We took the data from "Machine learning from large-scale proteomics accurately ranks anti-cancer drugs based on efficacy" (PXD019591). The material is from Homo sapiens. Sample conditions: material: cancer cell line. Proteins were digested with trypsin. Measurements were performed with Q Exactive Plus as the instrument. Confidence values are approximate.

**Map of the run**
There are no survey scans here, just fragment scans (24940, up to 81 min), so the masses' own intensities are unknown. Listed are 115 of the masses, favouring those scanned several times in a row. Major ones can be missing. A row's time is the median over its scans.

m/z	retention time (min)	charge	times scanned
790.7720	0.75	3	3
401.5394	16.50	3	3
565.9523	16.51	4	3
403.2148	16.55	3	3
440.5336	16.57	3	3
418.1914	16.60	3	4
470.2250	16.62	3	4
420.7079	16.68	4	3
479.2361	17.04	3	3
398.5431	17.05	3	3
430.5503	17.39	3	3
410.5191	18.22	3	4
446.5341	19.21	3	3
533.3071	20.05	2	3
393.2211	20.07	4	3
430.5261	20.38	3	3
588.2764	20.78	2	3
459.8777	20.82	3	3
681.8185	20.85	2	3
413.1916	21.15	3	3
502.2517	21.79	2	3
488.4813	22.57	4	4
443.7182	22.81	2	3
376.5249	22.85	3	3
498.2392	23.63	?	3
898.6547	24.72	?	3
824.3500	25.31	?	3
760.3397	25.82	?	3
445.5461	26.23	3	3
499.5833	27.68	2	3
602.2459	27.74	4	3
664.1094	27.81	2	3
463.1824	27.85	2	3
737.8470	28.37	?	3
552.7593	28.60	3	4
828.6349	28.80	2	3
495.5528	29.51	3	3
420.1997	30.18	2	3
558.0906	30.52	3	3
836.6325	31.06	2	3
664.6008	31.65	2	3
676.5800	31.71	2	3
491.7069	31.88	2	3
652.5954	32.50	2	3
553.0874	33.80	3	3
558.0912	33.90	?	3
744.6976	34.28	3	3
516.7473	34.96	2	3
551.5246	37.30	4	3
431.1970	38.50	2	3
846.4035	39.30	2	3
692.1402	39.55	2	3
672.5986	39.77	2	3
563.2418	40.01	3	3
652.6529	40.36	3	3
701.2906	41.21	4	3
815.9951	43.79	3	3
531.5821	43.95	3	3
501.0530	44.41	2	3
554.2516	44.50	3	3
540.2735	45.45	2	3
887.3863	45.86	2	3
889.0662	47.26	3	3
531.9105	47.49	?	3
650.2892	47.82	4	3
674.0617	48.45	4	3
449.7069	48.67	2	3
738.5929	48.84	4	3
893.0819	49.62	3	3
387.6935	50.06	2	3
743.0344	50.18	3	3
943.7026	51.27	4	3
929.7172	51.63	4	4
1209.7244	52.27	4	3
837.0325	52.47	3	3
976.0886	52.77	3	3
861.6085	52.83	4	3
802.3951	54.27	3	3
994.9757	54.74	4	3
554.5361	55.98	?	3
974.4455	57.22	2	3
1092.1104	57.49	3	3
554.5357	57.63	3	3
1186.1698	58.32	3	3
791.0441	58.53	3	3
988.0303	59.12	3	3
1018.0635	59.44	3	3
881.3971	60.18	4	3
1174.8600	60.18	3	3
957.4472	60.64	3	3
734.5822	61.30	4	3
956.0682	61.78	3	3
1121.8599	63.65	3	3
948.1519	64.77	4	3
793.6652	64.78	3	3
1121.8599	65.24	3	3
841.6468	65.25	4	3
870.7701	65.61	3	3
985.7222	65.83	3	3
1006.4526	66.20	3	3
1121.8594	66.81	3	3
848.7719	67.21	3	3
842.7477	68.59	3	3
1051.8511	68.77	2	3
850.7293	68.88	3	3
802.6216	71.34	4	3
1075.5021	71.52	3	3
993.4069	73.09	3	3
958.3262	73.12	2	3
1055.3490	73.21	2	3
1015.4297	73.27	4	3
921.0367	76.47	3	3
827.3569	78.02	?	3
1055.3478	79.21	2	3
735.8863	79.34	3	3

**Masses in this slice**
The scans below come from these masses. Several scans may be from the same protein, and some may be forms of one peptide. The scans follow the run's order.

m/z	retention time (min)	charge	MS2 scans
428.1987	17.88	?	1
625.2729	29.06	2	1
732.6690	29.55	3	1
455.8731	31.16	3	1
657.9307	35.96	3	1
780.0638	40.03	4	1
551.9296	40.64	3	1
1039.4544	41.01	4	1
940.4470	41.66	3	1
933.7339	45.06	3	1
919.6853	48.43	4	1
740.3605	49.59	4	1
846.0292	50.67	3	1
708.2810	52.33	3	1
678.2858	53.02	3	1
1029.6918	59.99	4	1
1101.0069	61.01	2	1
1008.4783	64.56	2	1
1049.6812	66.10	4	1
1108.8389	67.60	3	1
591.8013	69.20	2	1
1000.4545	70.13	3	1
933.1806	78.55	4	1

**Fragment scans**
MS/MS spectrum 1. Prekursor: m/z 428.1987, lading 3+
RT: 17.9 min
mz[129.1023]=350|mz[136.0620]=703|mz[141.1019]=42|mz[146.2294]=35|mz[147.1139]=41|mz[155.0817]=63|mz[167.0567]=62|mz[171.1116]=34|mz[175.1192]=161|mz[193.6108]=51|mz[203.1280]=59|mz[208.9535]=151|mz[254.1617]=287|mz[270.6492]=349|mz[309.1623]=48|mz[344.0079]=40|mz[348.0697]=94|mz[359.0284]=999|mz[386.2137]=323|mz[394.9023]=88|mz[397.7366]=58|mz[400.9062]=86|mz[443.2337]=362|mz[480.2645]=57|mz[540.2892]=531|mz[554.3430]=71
Interpreted peaks: y1 +R 175.1192; y4 +PGG 386.2137; y4²⁺ 193.6108; y5 +G 443.2337; y6 +P 540.2892; y6²⁺ 270.6492; b2 +RP 254.1617; internal PG 155.0817
Candidates:
1) RPS(ph)GQHPGPGGR (prob. 90%)
From: Isoform 2 of Diacylglycerol kinase zeta (DGKZ, Q13574-1)

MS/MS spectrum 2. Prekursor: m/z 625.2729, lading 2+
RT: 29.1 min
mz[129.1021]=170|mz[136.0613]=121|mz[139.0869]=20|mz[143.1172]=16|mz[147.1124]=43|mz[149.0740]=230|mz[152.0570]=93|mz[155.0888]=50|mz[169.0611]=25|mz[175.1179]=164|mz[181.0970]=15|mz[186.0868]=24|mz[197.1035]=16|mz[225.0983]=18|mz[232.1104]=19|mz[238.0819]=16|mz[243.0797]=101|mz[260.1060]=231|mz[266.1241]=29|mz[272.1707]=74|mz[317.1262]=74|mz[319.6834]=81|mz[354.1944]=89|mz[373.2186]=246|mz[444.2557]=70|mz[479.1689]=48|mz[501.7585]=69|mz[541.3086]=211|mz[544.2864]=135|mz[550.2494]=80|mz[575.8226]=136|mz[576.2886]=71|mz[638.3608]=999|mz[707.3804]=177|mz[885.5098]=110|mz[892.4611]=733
Interpreted peaks: y1 +R 175.1179; y3 +PT 373.2186; y4 +A 444.2557; y5 +P 541.3086; y6 +P 638.3608; y6²⁺ 319.6834; b2 +MQ 260.1060; b3 +G 317.1262; y7-H3PO4 707.3804; y7-H3PO4²⁺ 354.1944; y9-H3PO4 892.4611; b2-NH3 243.0797; a2 232.1104; precursor-H3PO4²⁺ 576.2886; internal QG 186.0868
Candidates:
1) MQGQS(ph)PPAPTR (prob. 99%)
From: Cytoskeleton-associated protein 5 (CKAP5, Q14008)

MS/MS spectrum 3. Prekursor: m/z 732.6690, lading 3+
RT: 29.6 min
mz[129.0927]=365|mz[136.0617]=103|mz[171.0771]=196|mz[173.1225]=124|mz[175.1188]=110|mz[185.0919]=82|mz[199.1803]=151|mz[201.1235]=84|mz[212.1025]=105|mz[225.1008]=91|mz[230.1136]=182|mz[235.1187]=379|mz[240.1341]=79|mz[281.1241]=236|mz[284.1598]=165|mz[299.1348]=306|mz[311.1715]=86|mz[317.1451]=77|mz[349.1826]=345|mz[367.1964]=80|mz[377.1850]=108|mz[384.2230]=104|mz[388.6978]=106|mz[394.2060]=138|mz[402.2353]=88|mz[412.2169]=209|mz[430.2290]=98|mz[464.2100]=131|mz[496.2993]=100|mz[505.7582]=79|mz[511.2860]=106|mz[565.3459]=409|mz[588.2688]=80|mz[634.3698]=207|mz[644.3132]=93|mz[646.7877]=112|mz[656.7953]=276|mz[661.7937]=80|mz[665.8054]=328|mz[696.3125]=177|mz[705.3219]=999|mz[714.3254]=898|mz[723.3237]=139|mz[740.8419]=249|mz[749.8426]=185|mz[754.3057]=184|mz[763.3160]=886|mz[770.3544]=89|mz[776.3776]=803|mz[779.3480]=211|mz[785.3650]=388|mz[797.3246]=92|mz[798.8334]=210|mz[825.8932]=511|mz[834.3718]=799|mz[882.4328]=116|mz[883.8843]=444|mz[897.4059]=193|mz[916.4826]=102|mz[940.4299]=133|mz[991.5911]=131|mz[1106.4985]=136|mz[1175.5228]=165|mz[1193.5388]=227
Interpreted peaks: y1 +R 175.1188; y3 +SS 349.1826; y4 +D 464.2100; y7²⁺ +PSK 388.6978; y14²⁺ 763.3160; y15²⁺ +A 798.8334; y17²⁺ +VA 883.8843; y18²⁺ +L 940.4299; b3 +GAT 230.1136; b4 +S 317.1451; b5 +L 430.2290; y11-H3PO4 1106.4985; y12-H3PO4 1193.5388; y13-H3PO4²⁺ 665.8054; y14-H3PO4²⁺ 714.3254; y14-H2O²⁺ 754.3057; y15-H3PO4²⁺ 749.8426; y16-H3PO4²⁺ 785.3650; b3-H2O 212.1025; b4-H2O 299.1348; b5-H2O 412.2169; b6-H2O 511.2860; a5 402.2353; internal PS 185.0919; internal SL 201.1235; internal PH 235.1187; internal AAP 240.1341
Candidates:
1) GATSLVAAPHSSSSS(ph)PSKDSSR (prob. 70%)
2) GATSLVAAPHSSSS(ph)SPSKDSSR (prob. 10%)
3) GATSLVAAPHSSS(ph)SSPSKDSSR (prob. 10%)
4) GATSLVAAPHSS(ph)SSSPSKDSSR (prob. 5%)
The peaks do not settle the modification site.
From: GTPase-activating protein and VPS9 domain-containing protein 1 (GAPVD1, Q14C86)

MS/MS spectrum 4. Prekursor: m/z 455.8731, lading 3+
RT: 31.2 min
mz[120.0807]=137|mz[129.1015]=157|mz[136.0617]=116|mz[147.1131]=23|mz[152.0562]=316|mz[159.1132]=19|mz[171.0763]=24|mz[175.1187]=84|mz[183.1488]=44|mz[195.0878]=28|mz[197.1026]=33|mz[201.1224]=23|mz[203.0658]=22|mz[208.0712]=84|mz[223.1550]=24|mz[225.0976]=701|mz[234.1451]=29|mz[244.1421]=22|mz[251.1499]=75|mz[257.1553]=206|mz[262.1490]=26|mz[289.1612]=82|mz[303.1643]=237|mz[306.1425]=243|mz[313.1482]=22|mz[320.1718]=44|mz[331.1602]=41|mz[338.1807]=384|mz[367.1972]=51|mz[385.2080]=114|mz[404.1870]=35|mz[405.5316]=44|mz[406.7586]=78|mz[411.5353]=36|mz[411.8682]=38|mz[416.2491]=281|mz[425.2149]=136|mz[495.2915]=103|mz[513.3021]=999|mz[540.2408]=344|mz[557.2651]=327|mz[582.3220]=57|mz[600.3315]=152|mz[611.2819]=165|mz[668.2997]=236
Interpreted peaks: y1 +K 147.1131; y2 +S 234.1451; y5 +PLS(ph) 611.2819; y5²⁺ 306.1425; b2 +SH 225.0976; b3 +I 338.1807; b4 +S 425.2149; b5 +D 540.2408; b6 +Q 668.2997; y1-H2O 129.1015; y3-H3PO4 303.1643; y4-H3PO4 416.2491; y5-H3PO4 513.3021; y5-H3PO4²⁺ 257.1553; y6-H3PO4 600.3315; b3-H2O 320.1718; a2 197.1026; internal IS 201.1224; internal SD 203.0658; internal HI-CO 223.1550; internal HI 251.1499; internal QSP 313.1482
Candidates:
1) SHISDQSPLS(ph)SK (prob. 85%)
2) SHISDQSPLSS(ph)K (prob. 10%)
The peaks do not settle the modification site.
From: Lamina-associated polypeptide 2, isoform alpha (TMPO, P42166)

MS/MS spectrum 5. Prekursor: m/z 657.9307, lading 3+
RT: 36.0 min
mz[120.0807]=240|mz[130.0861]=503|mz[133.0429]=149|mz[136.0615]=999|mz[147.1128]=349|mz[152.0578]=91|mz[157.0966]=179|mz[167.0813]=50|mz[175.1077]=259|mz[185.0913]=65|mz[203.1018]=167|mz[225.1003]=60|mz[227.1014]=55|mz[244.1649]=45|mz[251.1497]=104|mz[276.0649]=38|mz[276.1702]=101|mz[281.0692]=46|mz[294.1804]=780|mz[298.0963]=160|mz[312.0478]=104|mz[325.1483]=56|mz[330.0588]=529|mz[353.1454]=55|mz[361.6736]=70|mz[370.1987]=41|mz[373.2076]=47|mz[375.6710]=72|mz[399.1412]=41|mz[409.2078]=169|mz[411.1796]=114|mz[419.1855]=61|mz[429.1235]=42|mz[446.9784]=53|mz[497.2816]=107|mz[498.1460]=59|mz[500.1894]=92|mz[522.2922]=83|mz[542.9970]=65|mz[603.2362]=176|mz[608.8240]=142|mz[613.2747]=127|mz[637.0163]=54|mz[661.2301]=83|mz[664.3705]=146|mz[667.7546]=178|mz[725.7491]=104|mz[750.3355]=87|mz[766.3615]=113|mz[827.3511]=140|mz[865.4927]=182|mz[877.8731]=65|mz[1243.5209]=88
Interpreted peaks: y1 +K 147.1128; y2 +F 294.1804; y3 +D 409.2078; y4 +I 522.2922; y6 +DE 766.3615; b2 +TT 203.1018; b4 +C(cam)H 500.1894; b5 +I 613.2747; b6 +H 750.3355; b6²⁺ 375.6710; b7²⁺ +S 419.1855; b11²⁺ 661.2301; b12²⁺ +E 725.7491; y1-NH3 130.0861; y2-H2O 276.1702; b2-H2O 185.0913; a2 175.1077; internal HS 225.1003; internal HI 251.1497; internal C(cam)H 298.0963; internal TC(cam)H 399.1412; internal C(cam)HI 411.1796; immonium F 120.0807; immonium C(cam) 133.0429
Candidates:
1) TTC(cam)HIHSSS(ph)DDEIDFK (prob. 45%)
2) TTC(cam)HIHSS(ph)SDDEIDFK (prob. 40%)
3) TTC(cam)HIHS(ph)SSDDEIDFK (prob. 10%)
The peaks do not settle the modification site.
From: Serine/threonine-protein phosphatase 6 regulatory subunit 3 (PPP6R3, Q5H9R7)

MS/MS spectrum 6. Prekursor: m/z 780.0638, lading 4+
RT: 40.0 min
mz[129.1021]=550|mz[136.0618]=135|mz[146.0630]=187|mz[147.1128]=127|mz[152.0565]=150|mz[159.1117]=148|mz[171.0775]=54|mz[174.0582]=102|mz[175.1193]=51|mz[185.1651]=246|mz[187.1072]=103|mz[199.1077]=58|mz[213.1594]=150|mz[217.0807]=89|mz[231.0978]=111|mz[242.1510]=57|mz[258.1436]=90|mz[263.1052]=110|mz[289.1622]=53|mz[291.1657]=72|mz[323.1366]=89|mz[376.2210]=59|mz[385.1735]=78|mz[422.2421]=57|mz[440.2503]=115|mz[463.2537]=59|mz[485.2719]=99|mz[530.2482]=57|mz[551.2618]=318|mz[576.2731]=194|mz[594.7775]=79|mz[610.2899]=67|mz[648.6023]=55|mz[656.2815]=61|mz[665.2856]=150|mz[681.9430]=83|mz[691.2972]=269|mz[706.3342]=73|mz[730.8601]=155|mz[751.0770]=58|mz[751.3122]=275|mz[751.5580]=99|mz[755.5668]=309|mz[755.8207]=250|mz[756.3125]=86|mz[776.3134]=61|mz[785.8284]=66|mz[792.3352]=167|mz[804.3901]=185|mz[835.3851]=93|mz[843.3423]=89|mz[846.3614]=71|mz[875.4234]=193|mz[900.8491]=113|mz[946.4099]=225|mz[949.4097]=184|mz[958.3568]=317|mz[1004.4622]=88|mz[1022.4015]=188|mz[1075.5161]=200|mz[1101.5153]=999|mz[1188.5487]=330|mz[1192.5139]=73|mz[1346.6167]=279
Interpreted peaks: y1 +K 147.1128; y3 +TQ 376.2210; y4 +S 463.2537; y6 +EN 706.3342; y7 +E 835.3851; y8 +N 949.4097; y10 +DQ 1192.5139; y11²⁺ +H 665.2856; y13²⁺ +GD 751.3122; b1 +(ac)-M 174.0582; b4 +NNK 530.2482; b6 +FD 792.3352; b10²⁺ 610.2899; y1-H2O 129.1021; y2-NH3 258.1436; y11-H2O²⁺ 656.2815; y14-H3PO4²⁺ 785.8284; y15-H3PO4²⁺ 843.3423; y16-H3PO4²⁺ 900.8491; y17-H3PO4²⁺ 958.3568; y18-H3PO4²⁺ 1022.4015; b7-NH3 846.3614; a1 146.0630; precursor-H3PO4⁴⁺ 755.5668; precursor-H3PO4⁴⁺ isotope 755.8207
Candidates:
1) (ac)-MNNKFDALKDDDS(ph)GDHDQNEENSTQK (prob. 99%)
From: Eukaryotic translation initiation factor 4E type 2 (EIF4E2, O60573)

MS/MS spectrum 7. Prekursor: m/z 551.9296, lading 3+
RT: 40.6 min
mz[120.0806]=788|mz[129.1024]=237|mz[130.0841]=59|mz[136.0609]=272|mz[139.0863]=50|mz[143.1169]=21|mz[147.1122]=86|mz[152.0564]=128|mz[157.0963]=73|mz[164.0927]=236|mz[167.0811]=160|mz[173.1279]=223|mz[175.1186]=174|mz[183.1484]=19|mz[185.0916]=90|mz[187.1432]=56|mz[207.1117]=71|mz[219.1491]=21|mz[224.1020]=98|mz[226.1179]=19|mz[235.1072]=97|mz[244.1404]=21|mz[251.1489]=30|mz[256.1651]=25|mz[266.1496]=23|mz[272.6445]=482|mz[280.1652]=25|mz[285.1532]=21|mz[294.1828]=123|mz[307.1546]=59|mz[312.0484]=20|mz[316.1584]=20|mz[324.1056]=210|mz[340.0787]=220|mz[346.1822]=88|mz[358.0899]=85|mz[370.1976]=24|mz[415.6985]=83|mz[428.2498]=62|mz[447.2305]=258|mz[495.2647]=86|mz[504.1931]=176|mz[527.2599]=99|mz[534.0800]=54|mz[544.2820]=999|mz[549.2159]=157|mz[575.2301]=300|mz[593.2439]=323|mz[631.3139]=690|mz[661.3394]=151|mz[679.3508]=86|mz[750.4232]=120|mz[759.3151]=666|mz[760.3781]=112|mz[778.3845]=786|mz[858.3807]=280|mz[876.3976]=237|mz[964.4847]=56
Interpreted peaks: y1 +R 175.1186; y3 +GN 346.1822; y4 +T 447.2305; y5 +P 544.2820; y5²⁺ 272.6445; y6 +S 631.3139; y6²⁺ 316.1584; y7 +F 778.3845; y9 +SV 964.4847; b2 +RS(ph) 324.1056; b5 +PTA 593.2439; b8 +PSV 876.3976; y5-NH3 527.2599; y6-H2O²⁺ 307.1546; y7-H2O 760.3781; b4-H2O 504.1931; b5-H3PO4 495.2647; b5-H2O 575.2301; b7-H3PO4 679.3508; b7-H2O 759.3151; b8-H2O 858.3807; internal PS-CO 157.0963; internal PS-H2O 167.0811; internal PS 185.0916; internal FS-CO 207.1117; internal FS 235.1072; immonium F 120.0806
Candidates:
1) RS(ph)PTAPSVFSPTGNR (prob. 95%)
From: Negative elongation factor A (NELFA, Q9H3P2)

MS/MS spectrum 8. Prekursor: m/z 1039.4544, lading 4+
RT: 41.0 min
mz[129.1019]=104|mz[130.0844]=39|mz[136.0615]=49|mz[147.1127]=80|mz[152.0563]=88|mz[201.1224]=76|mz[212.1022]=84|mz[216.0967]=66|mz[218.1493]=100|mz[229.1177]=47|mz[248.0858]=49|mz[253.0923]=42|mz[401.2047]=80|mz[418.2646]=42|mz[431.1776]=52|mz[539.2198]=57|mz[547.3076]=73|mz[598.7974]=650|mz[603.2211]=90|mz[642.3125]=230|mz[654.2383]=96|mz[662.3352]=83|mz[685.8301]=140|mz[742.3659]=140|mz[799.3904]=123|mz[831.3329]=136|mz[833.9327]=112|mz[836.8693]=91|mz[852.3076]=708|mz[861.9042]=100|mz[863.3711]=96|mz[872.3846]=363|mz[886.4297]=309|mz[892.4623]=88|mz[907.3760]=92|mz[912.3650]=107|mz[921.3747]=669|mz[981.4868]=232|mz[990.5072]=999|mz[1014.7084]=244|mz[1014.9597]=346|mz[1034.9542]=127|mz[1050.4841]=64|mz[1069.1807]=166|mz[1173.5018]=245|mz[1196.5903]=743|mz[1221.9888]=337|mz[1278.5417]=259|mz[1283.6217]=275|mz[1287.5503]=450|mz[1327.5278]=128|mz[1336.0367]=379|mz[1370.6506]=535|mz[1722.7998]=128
Interpreted peaks: y1 +K 147.1127; y2 +A 218.1493; y4 +SI 418.2646; y5 +E 547.3076; y6 +D 662.3352; y7 +H 799.3904; y8 +S 886.4297; y11 +PNV 1196.5903; y11²⁺ 598.7974; y12 +S 1283.6217; y12²⁺ 642.3125; y13 +S 1370.6506; y13²⁺ 685.8301; y14²⁺ +I 742.3659; y31³⁺ 1069.1807; b2 +NT 216.0967; b5 +ADH 539.2198; b17²⁺ 921.3747; y1-H2O 129.1019; y1-NH3 130.0844; y2-NH3 201.1224; b8-H3PO4 852.3076; b16-H3PO4²⁺ 836.8693; b17-H3PO4²⁺ 872.3846; b17-H2O²⁺ 912.3650; b23-H3PO4²⁺ 1173.5018; b25-H3PO4²⁺ 1287.5503; b25-H2O²⁺ 1327.5278; precursor-H3PO4⁴⁺ 1014.9597; precursor-H2O⁴⁺ 1034.9542; internal PN 212.1022; internal DI 229.1177; internal DH 253.0923; internal ESIA 401.2047; internal SDID 431.1776; internal PSSESD 603.2211
Candidates:
1) NTADHDES(ph)PPRTPTGNAPSSESDIDISSPNVSHDESIAK (prob. 80%)
2) NTADHDESPPRT(ph)PTGNAPSSESDIDISSPNVSHDESIAK (prob. 10%)
The peaks do not settle the modification site.
From: Histone acetyltransferase KAT7 (KAT7, O95251)

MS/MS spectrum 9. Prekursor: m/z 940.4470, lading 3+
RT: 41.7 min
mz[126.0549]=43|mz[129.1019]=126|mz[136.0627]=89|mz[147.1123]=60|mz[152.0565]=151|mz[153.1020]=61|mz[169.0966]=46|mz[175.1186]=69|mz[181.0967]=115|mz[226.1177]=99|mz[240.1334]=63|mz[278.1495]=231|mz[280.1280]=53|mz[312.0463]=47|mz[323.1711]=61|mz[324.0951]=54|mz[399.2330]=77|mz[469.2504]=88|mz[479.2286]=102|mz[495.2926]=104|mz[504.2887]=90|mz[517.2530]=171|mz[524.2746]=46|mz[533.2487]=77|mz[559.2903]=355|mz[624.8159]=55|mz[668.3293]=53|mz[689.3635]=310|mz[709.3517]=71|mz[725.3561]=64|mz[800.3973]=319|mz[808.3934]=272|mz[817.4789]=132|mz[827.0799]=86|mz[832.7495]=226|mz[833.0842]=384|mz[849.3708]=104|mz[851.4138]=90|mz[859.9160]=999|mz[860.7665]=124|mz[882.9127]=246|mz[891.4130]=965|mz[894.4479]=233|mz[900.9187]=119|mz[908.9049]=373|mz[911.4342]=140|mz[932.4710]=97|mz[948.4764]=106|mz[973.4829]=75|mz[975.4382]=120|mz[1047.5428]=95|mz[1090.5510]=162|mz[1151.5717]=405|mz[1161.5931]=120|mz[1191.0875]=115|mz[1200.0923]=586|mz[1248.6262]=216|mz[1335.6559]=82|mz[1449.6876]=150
Interpreted peaks: y1 +K 147.1123; y2 +M 278.1495; y4 +SN 479.2286; y6 +PL 689.3635; y10 1090.5510; y11 +A 1161.5931; y12 +S 1248.6262; y12²⁺ 624.8159; y13 +S 1335.6559; y13²⁺ 668.3293; y14 +N 1449.6876; y14²⁺ 725.3561; y18²⁺ 894.4479; y20²⁺ +SA 973.4829; y24²⁺ 1151.5717; y25²⁺ +P 1200.0923; y26³⁺ +P 832.7495; b3 +AAT(ph) 324.0951; y1-H2O 129.1019; y25-H2O²⁺ 1191.0875; b3-H3PO4 226.1177; b4-H3PO4 323.1711; internal APA 240.1334; y26³⁺ isotope 833.0842
Candidates:
1) AAT(ph)PPPSTASAPAAVNSSASADKPLSNMK (prob. 98%)
From: Poly [ADP-ribose] polymerase 1 (PARP1, P09874)

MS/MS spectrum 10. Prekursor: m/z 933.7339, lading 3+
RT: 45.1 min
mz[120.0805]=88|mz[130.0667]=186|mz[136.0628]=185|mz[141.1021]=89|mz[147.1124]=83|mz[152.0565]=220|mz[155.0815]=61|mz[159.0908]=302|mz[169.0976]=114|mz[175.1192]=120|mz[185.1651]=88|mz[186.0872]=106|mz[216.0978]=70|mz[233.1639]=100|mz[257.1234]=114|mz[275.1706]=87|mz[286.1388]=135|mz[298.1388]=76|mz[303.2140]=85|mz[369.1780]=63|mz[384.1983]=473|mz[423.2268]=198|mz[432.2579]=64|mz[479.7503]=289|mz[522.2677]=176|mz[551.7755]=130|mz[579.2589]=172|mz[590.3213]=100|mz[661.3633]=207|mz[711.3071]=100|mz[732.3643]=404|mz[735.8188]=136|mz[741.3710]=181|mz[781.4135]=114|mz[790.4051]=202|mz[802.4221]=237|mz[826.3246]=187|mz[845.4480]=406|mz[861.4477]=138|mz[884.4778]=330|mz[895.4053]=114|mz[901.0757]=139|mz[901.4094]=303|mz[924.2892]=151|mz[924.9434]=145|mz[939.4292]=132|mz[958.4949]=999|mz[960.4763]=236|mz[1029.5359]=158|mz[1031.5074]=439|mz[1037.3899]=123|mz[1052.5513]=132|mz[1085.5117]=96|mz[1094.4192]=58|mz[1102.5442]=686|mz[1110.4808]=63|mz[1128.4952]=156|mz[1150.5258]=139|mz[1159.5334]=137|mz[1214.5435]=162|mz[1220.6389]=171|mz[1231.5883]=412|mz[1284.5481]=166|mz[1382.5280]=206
Interpreted peaks: y1 +K 147.1124; y2 +R 303.2140; y3 +E 432.2579; y6 +GNE 732.3643; y7 +L 845.4480; y7²⁺ 423.2268; y8 +D 960.4763; y9 +A 1031.5074; y10 +A 1102.5442; y10²⁺ 551.7755; y11 +E 1231.5883; y21²⁺ 1159.5334; b9 1037.3899; b10 +G 1094.4192; b13 +SSN 1382.5280; y10-NH3 1085.5117; y11-NH3 1214.5435; y21-H2O²⁺ 1150.5258; b4-H3PO4 384.1983; b7-H3PO4 711.3071; b8-H3PO4 826.3246; b9-H3PO4 939.4292; b13-H3PO4 1284.5481; b14-H3PO4²⁺ 735.8188; precursor-H3PO4³⁺ 901.0757; internal DLG 286.1388; immonium W 159.0908; precursor-H3PO4³⁺ isotope 901.4094
Candidates:
1) RSAS(ph)PDDDLGSSNWEAADLGNEERK (prob. 85%)
2) RS(ph)ASPDDDLGSSNWEAADLGNEERK (prob. 10%)
The peaks do not settle the modification site.
From: Small acidic protein (SMAP, O00193)

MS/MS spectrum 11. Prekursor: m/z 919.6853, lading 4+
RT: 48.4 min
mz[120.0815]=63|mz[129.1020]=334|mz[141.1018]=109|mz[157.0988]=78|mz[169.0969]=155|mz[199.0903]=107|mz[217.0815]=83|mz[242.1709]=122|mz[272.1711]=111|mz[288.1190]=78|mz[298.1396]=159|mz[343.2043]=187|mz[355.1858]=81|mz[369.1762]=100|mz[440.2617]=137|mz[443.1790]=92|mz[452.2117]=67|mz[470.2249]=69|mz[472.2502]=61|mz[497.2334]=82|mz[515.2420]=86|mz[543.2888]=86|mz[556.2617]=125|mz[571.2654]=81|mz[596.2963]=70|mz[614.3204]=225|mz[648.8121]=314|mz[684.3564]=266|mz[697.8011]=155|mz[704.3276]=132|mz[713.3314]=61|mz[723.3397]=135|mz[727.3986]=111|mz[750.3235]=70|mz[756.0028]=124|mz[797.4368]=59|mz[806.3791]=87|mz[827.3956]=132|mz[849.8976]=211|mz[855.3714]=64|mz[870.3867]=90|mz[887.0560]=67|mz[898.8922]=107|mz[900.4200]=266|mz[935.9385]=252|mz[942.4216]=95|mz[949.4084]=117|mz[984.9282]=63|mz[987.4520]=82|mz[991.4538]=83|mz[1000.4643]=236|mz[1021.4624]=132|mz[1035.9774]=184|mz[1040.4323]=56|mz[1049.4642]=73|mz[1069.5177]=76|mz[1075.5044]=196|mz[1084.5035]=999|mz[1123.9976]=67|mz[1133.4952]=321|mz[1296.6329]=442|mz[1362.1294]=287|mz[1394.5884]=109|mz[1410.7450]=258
Interpreted peaks: y2 +PR 272.1711; y3 +A 343.2043; y4 +E 472.2502; y5 +A 543.2888; y13 1394.5884; y13²⁺ 697.8011; y16²⁺ +SVE 855.3714; y17²⁺ +S 898.8922; y18²⁺ +T 949.4084; y19²⁺ +A 984.9282; y20²⁺ +E 1049.4642; y22²⁺ +PA 1133.4952; y22³⁺ 756.0028; b2 +GV 157.0988; b6 515.2420; b7 +V 614.3204; b8 +L 727.3986; b14 1410.7450; b30³⁺ 1021.4624; y9-H3PO4 827.3956; y10-H3PO4 942.4216; y13-H3PO4 1296.6329; y13-H3PO4²⁺ 648.8121; y14-H3PO4²⁺ 713.3314; y16-H3PO4²⁺ 806.3791; y17-H3PO4²⁺ 849.8976; y18-H3PO4²⁺ 900.4200; y19-H3PO4²⁺ 935.9385; y20-H3PO4²⁺ 1000.4643; y20-H2O²⁺ 1040.4323; y21-H3PO4²⁺ 1035.9774; y22-H3PO4²⁺ 1084.5035; y27-H3PO4²⁺ 1362.1294; b6-H2O 497.2334; b7-H2O 596.2963; a2 129.1020; internal PA-CO 141.1018; internal PA 169.0969; internal SE 217.0815; internal SEA 288.1190; internal PAE 298.1396; internal PAEA 369.1762; internal PSEE 443.1790; internal PEKD 470.2249; internal PSEEL 556.2617
Candidates:
1) GVSEAAVLKPSEELPAEATSSVEPEKDS(ph)GSAAEAPR (prob. 55%)
2) GVSEAAVLKPSEELPAEATSSVEPEKDSGS(ph)AAEAPR (prob. 45%)
The peaks do not settle the modification site.
From: SR-related and CTD-associated factor 4 (SCAF4, O95104)

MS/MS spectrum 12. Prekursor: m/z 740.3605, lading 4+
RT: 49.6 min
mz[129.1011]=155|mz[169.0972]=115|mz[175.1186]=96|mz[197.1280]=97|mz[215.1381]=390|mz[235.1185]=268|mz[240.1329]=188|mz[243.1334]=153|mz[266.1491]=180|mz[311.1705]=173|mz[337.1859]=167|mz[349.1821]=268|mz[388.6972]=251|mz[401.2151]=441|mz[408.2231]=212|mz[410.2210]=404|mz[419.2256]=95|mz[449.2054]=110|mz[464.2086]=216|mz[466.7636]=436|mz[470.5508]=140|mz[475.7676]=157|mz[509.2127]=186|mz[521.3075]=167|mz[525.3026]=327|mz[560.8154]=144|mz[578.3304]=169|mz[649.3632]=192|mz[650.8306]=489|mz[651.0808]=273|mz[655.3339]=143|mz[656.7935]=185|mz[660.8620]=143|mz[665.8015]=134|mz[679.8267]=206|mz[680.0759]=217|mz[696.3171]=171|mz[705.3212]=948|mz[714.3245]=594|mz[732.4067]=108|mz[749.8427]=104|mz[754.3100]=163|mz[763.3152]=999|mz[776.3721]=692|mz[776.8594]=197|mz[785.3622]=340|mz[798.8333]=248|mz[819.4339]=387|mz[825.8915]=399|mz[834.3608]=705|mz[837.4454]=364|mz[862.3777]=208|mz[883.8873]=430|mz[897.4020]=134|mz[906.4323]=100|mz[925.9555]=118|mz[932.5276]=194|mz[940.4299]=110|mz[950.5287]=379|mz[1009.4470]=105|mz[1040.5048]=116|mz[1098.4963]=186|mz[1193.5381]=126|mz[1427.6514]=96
Interpreted peaks: y1 +R 175.1186; y3 +SS 349.1821; y4 +D 464.2086; y7²⁺ +PSK 388.6972; y14²⁺ 763.3152; y14³⁺ 509.2127; y15²⁺ +A 798.8333; y17²⁺ +VA 883.8873; y18²⁺ +L 940.4299; y22²⁺ 1098.4963; y28⁴⁺ 679.8267; b2 +EL 243.1334; y12-H3PO4 1193.5381; y13-H3PO4²⁺ 665.8015; y14-H3PO4 1427.6514; y14-H3PO4²⁺ 714.3245; y14-H2O²⁺ 754.3100; y15-H3PO4²⁺ 749.8427; y16-H3PO4²⁺ 785.3622; b4-H2O 419.2256; a2 215.1381; internal PAA 240.1329; internal PPA 266.1491; internal PAAA 311.1705; internal PPAA 337.1859; internal PPAAA 408.2231; internal PPAAAI 521.3075; y28⁴⁺ isotope 680.0759
Candidates:
1) ELPPAAAIGATSLVAAPHSS(ph)SSSPSKDSSR (prob. 25%)
2) ELPPAAAIGATSLVAAPHS(ph)SSSSPSKDSSR (prob. 20%)
3) ELPPAAAIGATSLVAAPHSSS(ph)SSPSKDSSR (prob. 20%)
4) ELPPAAAIGATSLVAAPHSSSSS(ph)PSKDSSR (prob. 15%)
The peaks do not settle the modification site.
From: GTPase-activating protein and VPS9 domain-containing protein 1 (GAPVD1, Q14C86), if the peptide is right

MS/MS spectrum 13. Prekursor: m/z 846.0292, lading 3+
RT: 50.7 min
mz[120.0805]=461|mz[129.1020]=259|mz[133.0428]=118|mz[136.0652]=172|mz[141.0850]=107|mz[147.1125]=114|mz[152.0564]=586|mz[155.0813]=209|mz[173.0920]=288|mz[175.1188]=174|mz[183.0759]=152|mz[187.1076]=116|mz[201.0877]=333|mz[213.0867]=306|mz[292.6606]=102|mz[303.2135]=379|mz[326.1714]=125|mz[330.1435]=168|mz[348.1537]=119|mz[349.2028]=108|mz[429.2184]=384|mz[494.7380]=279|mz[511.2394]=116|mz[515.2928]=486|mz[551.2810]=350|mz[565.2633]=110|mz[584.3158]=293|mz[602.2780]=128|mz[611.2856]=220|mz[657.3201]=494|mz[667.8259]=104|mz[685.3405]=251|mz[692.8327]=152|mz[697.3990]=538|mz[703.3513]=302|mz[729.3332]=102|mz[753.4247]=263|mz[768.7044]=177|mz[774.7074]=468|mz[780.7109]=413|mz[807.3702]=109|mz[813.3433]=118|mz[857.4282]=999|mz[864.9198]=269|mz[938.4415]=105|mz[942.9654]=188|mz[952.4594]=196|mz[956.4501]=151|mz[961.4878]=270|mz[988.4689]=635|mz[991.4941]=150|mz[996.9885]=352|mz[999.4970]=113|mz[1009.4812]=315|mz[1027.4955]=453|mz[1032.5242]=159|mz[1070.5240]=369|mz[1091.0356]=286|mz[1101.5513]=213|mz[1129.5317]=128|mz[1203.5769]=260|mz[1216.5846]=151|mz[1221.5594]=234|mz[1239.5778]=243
Interpreted peaks: y1 +K 147.1125; y2 +R 303.2135; y4 +PD 515.2928; b2 +EA 201.0877; b3 +F 348.1537; b6 +AQR 703.3513; y1-H2O 129.1020; y5-H3PO4 584.3158; y5-H3PO4²⁺ 292.6606; y6-H3PO4 697.3990; y6-H3PO4²⁺ 349.2028; y7-H3PO4 857.4282; y7-H3PO4²⁺ 429.2184; y8-H3PO4 988.4689; y8-H3PO4²⁺ 494.7380; y9-H3PO4 1101.5513; y9-H3PO4²⁺ 551.2810; y10-H3PO4 1216.5846; y11-H3PO4²⁺ 657.3201; y12-H3PO4²⁺ 692.8327; b2-H2O 183.0759; b3-H2O 330.1435; b6-H2O 685.3405; b9-H3PO4 956.4501; b10-H3PO4 1027.4955; b12-H3PO4 1239.5778; a2 173.0920; internal PD 213.0867; internal PDL 326.1714; immonium F 120.0805; immonium C(cam) 133.0428
Candidates:
1) EAFAQRPSS(ph)APDLMC(cam)LS(ph)PDRK (prob. 65%)
2) EAFAQRPS(ph)SAPDLMC(cam)LS(ph)PDRK (prob. 30%)
The peaks do not settle the modification site.
From: M-phase inducer phosphatase 2 (CDC25B, P30305)

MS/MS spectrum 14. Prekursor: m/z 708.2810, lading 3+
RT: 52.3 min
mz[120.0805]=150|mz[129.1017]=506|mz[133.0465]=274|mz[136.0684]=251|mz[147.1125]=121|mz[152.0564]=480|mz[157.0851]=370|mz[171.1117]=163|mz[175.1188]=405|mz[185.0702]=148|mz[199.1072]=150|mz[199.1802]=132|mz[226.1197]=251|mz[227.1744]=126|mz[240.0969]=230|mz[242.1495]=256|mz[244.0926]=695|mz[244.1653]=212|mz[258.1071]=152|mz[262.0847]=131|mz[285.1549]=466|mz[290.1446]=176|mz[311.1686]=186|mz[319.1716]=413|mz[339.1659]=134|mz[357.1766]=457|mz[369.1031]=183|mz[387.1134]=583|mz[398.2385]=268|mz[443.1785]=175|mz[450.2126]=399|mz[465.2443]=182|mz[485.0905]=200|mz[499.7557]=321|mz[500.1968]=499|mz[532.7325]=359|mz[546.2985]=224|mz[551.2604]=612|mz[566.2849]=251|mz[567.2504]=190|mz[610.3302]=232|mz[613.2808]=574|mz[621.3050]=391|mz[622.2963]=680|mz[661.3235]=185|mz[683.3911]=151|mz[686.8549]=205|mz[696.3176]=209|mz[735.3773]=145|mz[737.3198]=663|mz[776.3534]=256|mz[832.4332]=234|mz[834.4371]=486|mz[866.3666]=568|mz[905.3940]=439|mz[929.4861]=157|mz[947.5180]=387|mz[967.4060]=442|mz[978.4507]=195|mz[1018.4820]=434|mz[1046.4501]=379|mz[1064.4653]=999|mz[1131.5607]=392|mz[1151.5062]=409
Interpreted peaks: y1 +R 175.1188; y3 +GS 319.1716; y4 +M 450.2126; y5 +T 551.2604; y6 +A 622.2963; y7 +D 737.3198; y8 +E 866.3666; y9 +T 967.4060; y10 +P 1064.4653; y10²⁺ 532.7325; y11 +S 1151.5062; b4 485.0905; y10-H2O 1046.4501; y11-H2O²⁺ 567.2504; b4-H3PO4 387.1134; b5-H3PO4 500.1968; b6-H3PO4 613.2808; internal PT-CO 171.1117; internal PT 199.1072; internal LL-CO 199.1802; internal LL 227.1744; internal TC(cam) 262.0847; internal PTED 443.1785
Candidates:
1) S(ph)DSDLLTC(cam)SPTEDATMGSR (prob. 70%)
2) SDS(ph)DLLTC(cam)SPTEDATMGSR (prob. 25%)
The peaks do not settle the modification site.
From: Ankyrin repeat and SAM domain-containing protein 1A (ANKS1A, Q92625)

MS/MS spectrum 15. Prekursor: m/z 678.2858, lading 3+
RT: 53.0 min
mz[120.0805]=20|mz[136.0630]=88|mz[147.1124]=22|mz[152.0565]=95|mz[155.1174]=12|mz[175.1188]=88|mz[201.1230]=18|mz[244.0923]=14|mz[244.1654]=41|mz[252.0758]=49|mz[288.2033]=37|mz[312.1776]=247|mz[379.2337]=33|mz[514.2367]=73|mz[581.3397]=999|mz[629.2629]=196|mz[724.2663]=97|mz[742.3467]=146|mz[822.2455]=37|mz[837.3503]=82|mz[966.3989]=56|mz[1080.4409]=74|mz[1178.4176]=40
Interpreted peaks: y1 +R 175.1188; y2 +H 312.1776; y4 +SD 514.2367; y5 +D 629.2629; y6 +L 742.3467; b6 822.2455; b9 +IEN 1178.4176; b6-H3PO4 724.2663; b7-H3PO4 837.3503; b8-H3PO4 966.3989; b9-H3PO4 1080.4409; internal EN 244.0923
Candidates:
1) S(ph)LC(cam)HDEIENLLDSDHR (prob. 99%)
From: M-phase inducer phosphatase 2 (CDC25B, P30305)

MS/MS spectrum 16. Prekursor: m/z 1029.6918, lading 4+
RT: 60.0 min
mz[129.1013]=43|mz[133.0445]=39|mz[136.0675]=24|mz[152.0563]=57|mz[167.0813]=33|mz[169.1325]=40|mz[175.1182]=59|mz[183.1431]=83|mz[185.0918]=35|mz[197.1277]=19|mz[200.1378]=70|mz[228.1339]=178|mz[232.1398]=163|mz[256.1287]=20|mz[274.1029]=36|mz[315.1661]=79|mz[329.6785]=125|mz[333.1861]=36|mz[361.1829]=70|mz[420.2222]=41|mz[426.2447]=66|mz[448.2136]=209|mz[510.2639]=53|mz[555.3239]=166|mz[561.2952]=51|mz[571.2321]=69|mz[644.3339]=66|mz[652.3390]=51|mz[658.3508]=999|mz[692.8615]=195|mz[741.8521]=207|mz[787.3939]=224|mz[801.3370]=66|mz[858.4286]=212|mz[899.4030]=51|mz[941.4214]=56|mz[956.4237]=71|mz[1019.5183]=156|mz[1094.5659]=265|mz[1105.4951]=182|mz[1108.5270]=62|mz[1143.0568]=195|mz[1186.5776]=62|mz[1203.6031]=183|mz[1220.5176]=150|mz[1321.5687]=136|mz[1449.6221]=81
Interpreted peaks: y1 +R 175.1182; y2 +G 232.1398; y3 +E 361.1829; y4 +S 448.2136; y5 +L 561.2952; y6 +P 658.3508; y6²⁺ 329.6785; y7 +E 787.3939; y8 +A 858.4286; y10 +SC(cam) 1105.4951; y11 +D 1220.5176; y12 +T 1321.5687; y13 +Q 1449.6221; b2 +NL 228.1339; b3 +S 315.1661; b9 956.4237; b11-H2O 1108.5270; a2 200.1378; internal SP-H2O 167.0813; internal SP 185.0918; internal SEG 274.1029; internal PSQEE 571.2321
Candidates:
1) NLSPSQEEAGLEDGVS(ph)GEISDTELEQTDSC(cam)AEPLSEGR (prob. 30%)
2) NLSPSQEEAGLEDGVSGEIS(ph)DTELEQTDSC(cam)AEPLSEGR (prob. 30%)
3) NLSPS(ph)QEEAGLEDGVSGEISDTELEQTDSC(cam)AEPLSEGR (prob. 15%)
4) NLSPSQEEAGLEDGVSGEISDT(ph)ELEQTDSC(cam)AEPLSEGR (prob. 15%)
The peaks do not settle the modification site.
From: Poly(A)-specific ribonuclease PARN (PARN, O95453)

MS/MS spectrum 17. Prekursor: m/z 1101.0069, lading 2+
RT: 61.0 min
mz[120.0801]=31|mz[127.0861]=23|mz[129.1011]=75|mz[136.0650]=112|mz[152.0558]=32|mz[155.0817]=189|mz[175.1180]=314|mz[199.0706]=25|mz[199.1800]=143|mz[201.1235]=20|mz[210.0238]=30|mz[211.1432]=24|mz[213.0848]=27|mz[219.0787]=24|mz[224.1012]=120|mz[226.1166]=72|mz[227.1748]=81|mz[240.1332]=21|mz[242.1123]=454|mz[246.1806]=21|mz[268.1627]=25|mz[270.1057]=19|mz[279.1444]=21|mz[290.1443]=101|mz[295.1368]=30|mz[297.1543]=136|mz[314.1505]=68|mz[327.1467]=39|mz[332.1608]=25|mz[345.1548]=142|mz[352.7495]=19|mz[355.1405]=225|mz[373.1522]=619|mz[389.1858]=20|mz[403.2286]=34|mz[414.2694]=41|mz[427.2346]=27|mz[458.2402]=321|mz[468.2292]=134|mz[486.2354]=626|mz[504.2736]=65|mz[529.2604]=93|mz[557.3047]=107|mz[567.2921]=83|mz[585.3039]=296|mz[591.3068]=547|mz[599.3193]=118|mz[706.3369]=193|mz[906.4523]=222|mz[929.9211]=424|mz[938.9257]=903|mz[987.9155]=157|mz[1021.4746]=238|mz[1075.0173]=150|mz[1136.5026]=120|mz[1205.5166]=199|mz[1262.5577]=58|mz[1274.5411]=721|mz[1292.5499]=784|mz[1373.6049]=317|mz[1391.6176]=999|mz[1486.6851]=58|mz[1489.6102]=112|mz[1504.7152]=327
Interpreted peaks: y1 +R 175.1180; y2 +D 290.1443; y3 +I 403.2286; y4 +T 504.2736; y5 +S 591.3068; y6 +D 706.3369; y8 +TV 906.4523; y9 +D 1021.4746; y10 +D 1136.5026; y13 +VSS(ph) 1489.6102; y18²⁺ 987.9155; b2 +IL 227.1748; b6 599.3193; y11-H3PO4 1205.5166; y12-H3PO4 1292.5499; y13-H3PO4 1391.6176; y14-H3PO4 1504.7152; y18-H3PO4²⁺ 938.9257; a2 199.1800; internal PG-CO 127.0861; internal PG 155.0817; internal TV 201.1235; internal LP 211.1432; internal SM 219.0787; internal PGS-H2O 224.1012; internal PGS 242.1123; internal LPG 268.1627; internal SMI-H2O 314.1505; internal SMI 332.1608; internal PGSM 373.1522; internal GSMI 389.1858; internal PGSMI 486.2354; internal PGSMIV 585.3039
Candidates:
1) ILPGSMIVSS(ph)DDTVDSTIDR (prob. 85%)
2) ILPGSMIVS(ph)SDDTVDSTIDR (prob. 10%)
The peaks do not settle the modification site.
From: Lariat debranching enzyme (DBR1, Q9UK59)

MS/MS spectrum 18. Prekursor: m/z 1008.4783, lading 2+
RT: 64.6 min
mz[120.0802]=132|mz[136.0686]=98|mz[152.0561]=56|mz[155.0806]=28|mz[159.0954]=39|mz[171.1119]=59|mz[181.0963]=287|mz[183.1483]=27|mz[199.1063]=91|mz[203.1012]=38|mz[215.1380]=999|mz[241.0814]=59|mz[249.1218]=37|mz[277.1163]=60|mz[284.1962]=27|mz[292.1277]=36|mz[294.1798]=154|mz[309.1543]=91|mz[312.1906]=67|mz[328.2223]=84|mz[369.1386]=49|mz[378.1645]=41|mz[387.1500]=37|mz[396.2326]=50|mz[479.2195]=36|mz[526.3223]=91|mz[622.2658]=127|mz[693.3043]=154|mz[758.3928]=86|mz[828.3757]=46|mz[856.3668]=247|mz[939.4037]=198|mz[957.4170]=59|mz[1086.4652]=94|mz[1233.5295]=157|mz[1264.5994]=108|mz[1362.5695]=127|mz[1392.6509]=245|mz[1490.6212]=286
Interpreted peaks: y2 +PV 215.1380; y3 +L 328.2223; y5 +PT 526.3223; b5 622.2658; b6 +A 693.3043; b7 +Y 856.3668; b8 +T 957.4170; b8²⁺ 479.2195; b10 +FE 1233.5295; b11 +E 1362.5695; b12 +Q 1490.6212; b4-H3PO4 396.2326; b7-H3PO4 758.3928; b8-H2O 939.4037; b9-H2O 1086.4652; b11-H3PO4 1264.5994; b12-H3PO4 1392.6509; a7 828.3757; internal PT-CO 171.1119; internal PT-H2O 181.0963; internal PT 199.1063; internal TF 249.1218; internal FE 277.1163; internal PTL-H2O 294.1798; internal PTL 312.1906; internal EEQ-H2O 369.1386; internal TFE 378.1645; internal EEQ 387.1500; immonium F 120.0802
Candidates:
1) RGS(ph)LQAYTFEEQPTLPV (prob. 99%)
From: E3 ubiquitin-protein ligase NEDD4 (NEDD4, P46934)

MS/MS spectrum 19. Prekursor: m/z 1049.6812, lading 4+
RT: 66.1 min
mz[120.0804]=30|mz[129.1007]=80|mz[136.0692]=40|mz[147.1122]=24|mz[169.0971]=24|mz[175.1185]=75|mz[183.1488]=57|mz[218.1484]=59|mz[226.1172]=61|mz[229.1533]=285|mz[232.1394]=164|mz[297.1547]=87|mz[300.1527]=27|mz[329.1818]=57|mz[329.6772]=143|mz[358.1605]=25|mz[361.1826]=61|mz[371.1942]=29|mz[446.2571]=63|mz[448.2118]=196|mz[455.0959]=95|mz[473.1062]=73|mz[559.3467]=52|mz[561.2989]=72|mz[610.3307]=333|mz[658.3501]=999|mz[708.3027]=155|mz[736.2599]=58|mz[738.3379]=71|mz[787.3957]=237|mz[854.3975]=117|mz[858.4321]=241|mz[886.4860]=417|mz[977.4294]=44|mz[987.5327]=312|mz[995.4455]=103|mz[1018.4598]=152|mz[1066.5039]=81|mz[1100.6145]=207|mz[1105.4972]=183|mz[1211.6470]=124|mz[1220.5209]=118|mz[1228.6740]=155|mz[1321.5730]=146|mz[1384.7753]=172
Interpreted peaks: y1 +R 175.1185; y2 +G 232.1394; y3 +E 361.1826; y4 +S 448.2118; y5 +L 561.2989; y6 +P 658.3501; y6²⁺ 329.6772; y7 +E 787.3957; y8 +A 858.4321; y9 +C(cam) 1018.4598; y10 +S 1105.4972; y11 +D 1220.5209; y12 +T 1321.5730; b3-H3PO4 297.1547; b7-H3PO4 738.3379; b10-H3PO4 995.4455; internal GLE 300.1527; internal LED 358.1605; internal LEQ 371.1942
Candidates:
1) NLS(ph)PSQEEAGLEDGVS(ph)GEISDTELEQTDSC(cam)AEPLSEGR (prob. 35%)
2) NLS(ph)PSQEEAGLEDGVSGEIS(ph)DTELEQTDSC(cam)AEPLSEGR (prob. 30%)
3) NLS(ph)PSQEEAGLEDGVSGEISDT(ph)ELEQTDSC(cam)AEPLSEGR (prob. 15%)
The peaks do not settle the modification site.
From: Poly(A)-specific ribonuclease PARN (PARN, O95453), if the peptide is right

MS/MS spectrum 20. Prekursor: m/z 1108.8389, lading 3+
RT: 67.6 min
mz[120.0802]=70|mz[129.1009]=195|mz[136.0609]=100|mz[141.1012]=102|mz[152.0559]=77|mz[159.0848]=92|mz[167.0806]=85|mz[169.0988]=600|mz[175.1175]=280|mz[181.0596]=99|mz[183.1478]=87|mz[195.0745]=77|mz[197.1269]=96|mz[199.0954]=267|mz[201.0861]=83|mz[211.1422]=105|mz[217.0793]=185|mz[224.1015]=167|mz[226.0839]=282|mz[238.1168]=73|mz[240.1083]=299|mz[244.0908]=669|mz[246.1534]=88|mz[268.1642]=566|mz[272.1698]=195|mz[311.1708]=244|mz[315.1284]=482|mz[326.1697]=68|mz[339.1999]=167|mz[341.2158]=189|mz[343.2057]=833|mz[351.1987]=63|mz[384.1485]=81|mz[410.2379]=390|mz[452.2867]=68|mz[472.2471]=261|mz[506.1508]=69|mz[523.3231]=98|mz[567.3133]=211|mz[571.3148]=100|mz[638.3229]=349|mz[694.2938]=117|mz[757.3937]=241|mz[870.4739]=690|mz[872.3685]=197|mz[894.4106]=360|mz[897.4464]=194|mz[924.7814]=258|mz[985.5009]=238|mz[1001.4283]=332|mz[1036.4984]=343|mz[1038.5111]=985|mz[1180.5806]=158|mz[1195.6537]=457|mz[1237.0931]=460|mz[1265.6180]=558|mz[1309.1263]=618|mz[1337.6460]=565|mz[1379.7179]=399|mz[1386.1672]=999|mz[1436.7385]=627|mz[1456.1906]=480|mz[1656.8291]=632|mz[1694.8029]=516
Interpreted peaks: y1 +R 175.1175; y2 +P 272.1698; y3 +A 343.2057; y5 +LD 571.3148; y6 +W 757.3937; y7 +L 870.4739; y8 +D 985.5009; y12 1379.7179; y13 +G 1436.7385; y15 +GY 1656.8291; y16²⁺ +H 897.4464; y20²⁺ 1038.5111; y24²⁺ 1180.5806; b2 +NE 244.0908; b3 +A 315.1284; internal LGP 268.1642; internal PID 326.1697
Candidates:
1) NEAAS(ph)PGSGGGGGGLGPGAHGYGPSPIDLWLDAPR (prob. 80%)
2) NEAASPGS(ph)GGGGGGLGPGAHGYGPSPIDLWLDAPR (prob. 10%)
The peaks do not settle the modification site.
From: Homeobox protein Hox-A10 (HOXA10, P31260)

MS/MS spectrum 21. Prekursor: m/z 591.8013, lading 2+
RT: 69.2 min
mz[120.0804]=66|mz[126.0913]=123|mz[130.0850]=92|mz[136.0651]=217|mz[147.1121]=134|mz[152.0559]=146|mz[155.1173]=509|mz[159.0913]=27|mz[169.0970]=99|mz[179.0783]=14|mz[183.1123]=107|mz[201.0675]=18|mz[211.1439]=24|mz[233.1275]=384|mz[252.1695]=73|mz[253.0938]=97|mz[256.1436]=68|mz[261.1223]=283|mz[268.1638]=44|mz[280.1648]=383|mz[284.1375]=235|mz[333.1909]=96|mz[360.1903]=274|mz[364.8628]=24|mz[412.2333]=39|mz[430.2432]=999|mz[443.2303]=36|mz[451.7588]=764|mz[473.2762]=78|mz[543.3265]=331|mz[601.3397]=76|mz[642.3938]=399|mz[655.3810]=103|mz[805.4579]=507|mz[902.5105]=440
Interpreted peaks: y1 +K 147.1121; y2 +W 333.1909; y3 +P 430.2432; y4 +L 543.3265; y5 +V 642.3938; y6 +Y 805.4579; y7 +P 902.5105; y7²⁺ 451.7588; y1-NH3 130.0850; y3-H2O 412.2333; b2-H3PO4 183.1123; b3-H3PO4 280.1648; b4-H3PO4 443.2303; b6-H3PO4 655.3810; a2 253.0938; internal LP 211.1439; internal PY-CO 233.1275; internal PW-CO 256.1436; internal PY 261.1223; internal PW 284.1375; internal PYV 360.1903; internal LPYV 473.2762; immonium W 159.0913
Candidates:
1) S(ph)LPYVLPWK (prob. 99%)
From: Gametocyte-specific factor 1 (GTSF1, Q8WW33)

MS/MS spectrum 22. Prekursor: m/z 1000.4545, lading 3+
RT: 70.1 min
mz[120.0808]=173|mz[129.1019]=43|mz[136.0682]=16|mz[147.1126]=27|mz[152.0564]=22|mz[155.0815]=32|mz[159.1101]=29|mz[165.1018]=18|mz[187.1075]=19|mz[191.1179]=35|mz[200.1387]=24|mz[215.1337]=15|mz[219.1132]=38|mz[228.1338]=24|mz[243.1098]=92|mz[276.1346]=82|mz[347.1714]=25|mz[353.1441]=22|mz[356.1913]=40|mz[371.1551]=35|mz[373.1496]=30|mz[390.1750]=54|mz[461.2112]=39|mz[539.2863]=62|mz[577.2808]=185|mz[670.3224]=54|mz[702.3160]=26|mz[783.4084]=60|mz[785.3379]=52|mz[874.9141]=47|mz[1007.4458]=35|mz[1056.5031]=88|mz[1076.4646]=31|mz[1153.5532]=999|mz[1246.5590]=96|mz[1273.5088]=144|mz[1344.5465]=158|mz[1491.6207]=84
Interpreted peaks: y1 +K 147.1126; y5 539.2863; y6 +M 670.3224; y7 +L 783.4084; y10 +GSE 1056.5031; y11 +P 1153.5532; y11²⁺ 577.2808; b2 +SV 187.1075; b11 1273.5088; b12 +A 1344.5465; b13 +F 1491.6207; y1-H2O 129.1019; y2-H2O 200.1387; b7-H3PO4 785.3379; b10-H3PO4 1076.4646; b12-H3PO4 1246.5590; b16-H3PO4²⁺ 874.9141; a2 159.1101; internal PG 155.0815; internal AF-CO 191.1179; internal AF 219.1132; internal NI 228.1338; internal QN 243.1098; internal FQ 276.1346; internal AFQ 347.1714; internal QNI 356.1913; internal PGSE 371.1551; internal FQN 390.1750; internal AFQN 461.2112; immonium F 120.0808
Candidates:
1) SVEERDS(ph)GSFVAFQNIPGSELMSSFAK (prob. 60%)
2) SVEERDSGS(ph)FVAFQNIPGSELMSSFAK (prob. 25%)
The peaks do not settle the modification site.
From: Lamina-associated polypeptide 2, isoform alpha (TMPO, P42166)

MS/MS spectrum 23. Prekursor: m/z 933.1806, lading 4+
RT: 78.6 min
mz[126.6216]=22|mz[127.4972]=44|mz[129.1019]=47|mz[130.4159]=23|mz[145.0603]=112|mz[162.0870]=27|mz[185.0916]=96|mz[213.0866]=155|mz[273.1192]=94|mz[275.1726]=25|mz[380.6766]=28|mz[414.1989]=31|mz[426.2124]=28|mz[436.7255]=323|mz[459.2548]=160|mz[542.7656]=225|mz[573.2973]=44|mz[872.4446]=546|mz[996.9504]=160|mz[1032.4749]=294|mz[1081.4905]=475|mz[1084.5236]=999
Interpreted peaks: y3 +AGK 275.1726; y5 +PS 459.2548; y6 +N 573.2973; y9 +PTT 872.4446; y9²⁺ 436.7255; y11 +PD 1084.5236; y11²⁺ 542.7656; y1-H2O 129.1019; b18-H3PO4²⁺ 996.9504; internal GS 145.0603; internal PS 185.0916; internal PD 213.0866; internal SGQ 273.1192; internal PTTN 414.1989
Candidates:
1) KYTLENKEEGSLS(ph)DTEADAVSGQLPDPTTNPSAGK (prob. 20%)
2) KYTLENKEEGS(ph)LSDTEADAVSGQLPDPTTNPSAGK (prob. 20%)
3) KYT(ph)LENKEEGSLSDTEADAVSGQLPDPTTNPSAGK (prob. 10%)
4) KYTLENKEEGSLSDT(ph)EADAVSGQLPDPTTNPSAGK (prob. 10%)
The peaks do not settle the modification site.
From: Leucine-rich repeat-containing protein 47 (LRRC47, Q8N1G4), if the peptide is right

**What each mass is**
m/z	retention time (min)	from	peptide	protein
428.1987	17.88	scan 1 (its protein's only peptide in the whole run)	RPS(ph)GQHPGPGGR	DGKZ (rests on one peptide)
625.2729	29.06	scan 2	MQGQS(ph)PPAPTR	CKAP5
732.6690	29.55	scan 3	GATSLVAAPHSSSSS(ph)PSKDSSR (site uncertain)	GAPVD1
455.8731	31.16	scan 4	SHISDQSPLS(ph)SK (site uncertain)	TMPO
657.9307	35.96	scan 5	TTC(cam)HIHSSS(ph)DDEIDFK (site uncertain)	PPP6R3
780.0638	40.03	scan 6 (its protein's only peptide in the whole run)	(ac)-MNNKFDALKDDDS(ph)GDHDQNEENSTQK	EIF4E2 (rests on one peptide)
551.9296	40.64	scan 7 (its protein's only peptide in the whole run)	RS(ph)PTAPSVFSPTGNR	NELFA (rests on one peptide)
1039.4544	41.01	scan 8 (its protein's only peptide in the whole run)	NTADHDES(ph)PPRTPTGNAPSSESDIDISSPNVSHDESIAK (site uncertain)	KAT7 (rests on one peptide)
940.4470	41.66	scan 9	AAT(ph)PPPSTASAPAAVNSSASADKPLSNMK	PARP1
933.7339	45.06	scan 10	RSAS(ph)PDDDLGSSNWEAADLGNEERK (site uncertain)	SMAP
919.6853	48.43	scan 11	GVSEAAVLKPSEELPAEATSSVEPEKDS(ph)GSAAEAPR (site uncertain)	SCAF4
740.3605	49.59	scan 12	ELPPAAAIGATSLVAAPHSS(ph)SSSPSKDSSR (only a guess)	GAPVD1, if the peptide is right
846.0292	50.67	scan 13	EAFAQRPSS(ph)APDLMC(cam)LS(ph)PDRK (site uncertain)	CDC25B
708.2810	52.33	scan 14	S(ph)DSDLLTC(cam)SPTEDATMGSR (site uncertain)	ANKS1A
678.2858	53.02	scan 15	S(ph)LC(cam)HDEIENLLDSDHR	CDC25B
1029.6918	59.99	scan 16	NLSPSQEEAGLEDGVS(ph)GEISDTELEQTDSC(cam)AEPLSEGR (site uncertain)	PARN
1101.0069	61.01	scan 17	ILPGSMIVSS(ph)DDTVDSTIDR (site uncertain)	DBR1
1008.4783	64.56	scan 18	RGS(ph)LQAYTFEEQPTLPV	NEDD4
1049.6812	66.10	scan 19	NLS(ph)PSQEEAGLEDGVS(ph)GEISDTELEQTDSC(cam)AEPLSEGR (only a guess)	PARN, if the peptide is right
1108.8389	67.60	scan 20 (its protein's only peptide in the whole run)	NEAAS(ph)PGSGGGGGGLGPGAHGYGPSPIDLWLDAPR (site uncertain)	HOXA10 (rests on one peptide)
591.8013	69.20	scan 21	S(ph)LPYVLPWK	GTSF1
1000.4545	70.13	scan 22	SVEERDS(ph)GSFVAFQNIPGSELMSSFAK (site uncertain)	TMPO
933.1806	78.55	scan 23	KYTLENKEEGSLS(ph)DTEADAVSGQLPDPTTNPSAGK (only a guess)	LRRC47, if the peptide is right

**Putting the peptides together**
- Scans 4 and 22: 2 peptides of Lamina-associated polypeptide 2, isoform alpha (TMPO, P42166). These scans cover residues 345-356 and 436-462 of its 694 residues.
- Scans 13 and 15: 2 peptides of M-phase inducer phosphatase 2 (CDC25B, P30305). These scans cover residues 222-242 and 375-390 of its 580 residues.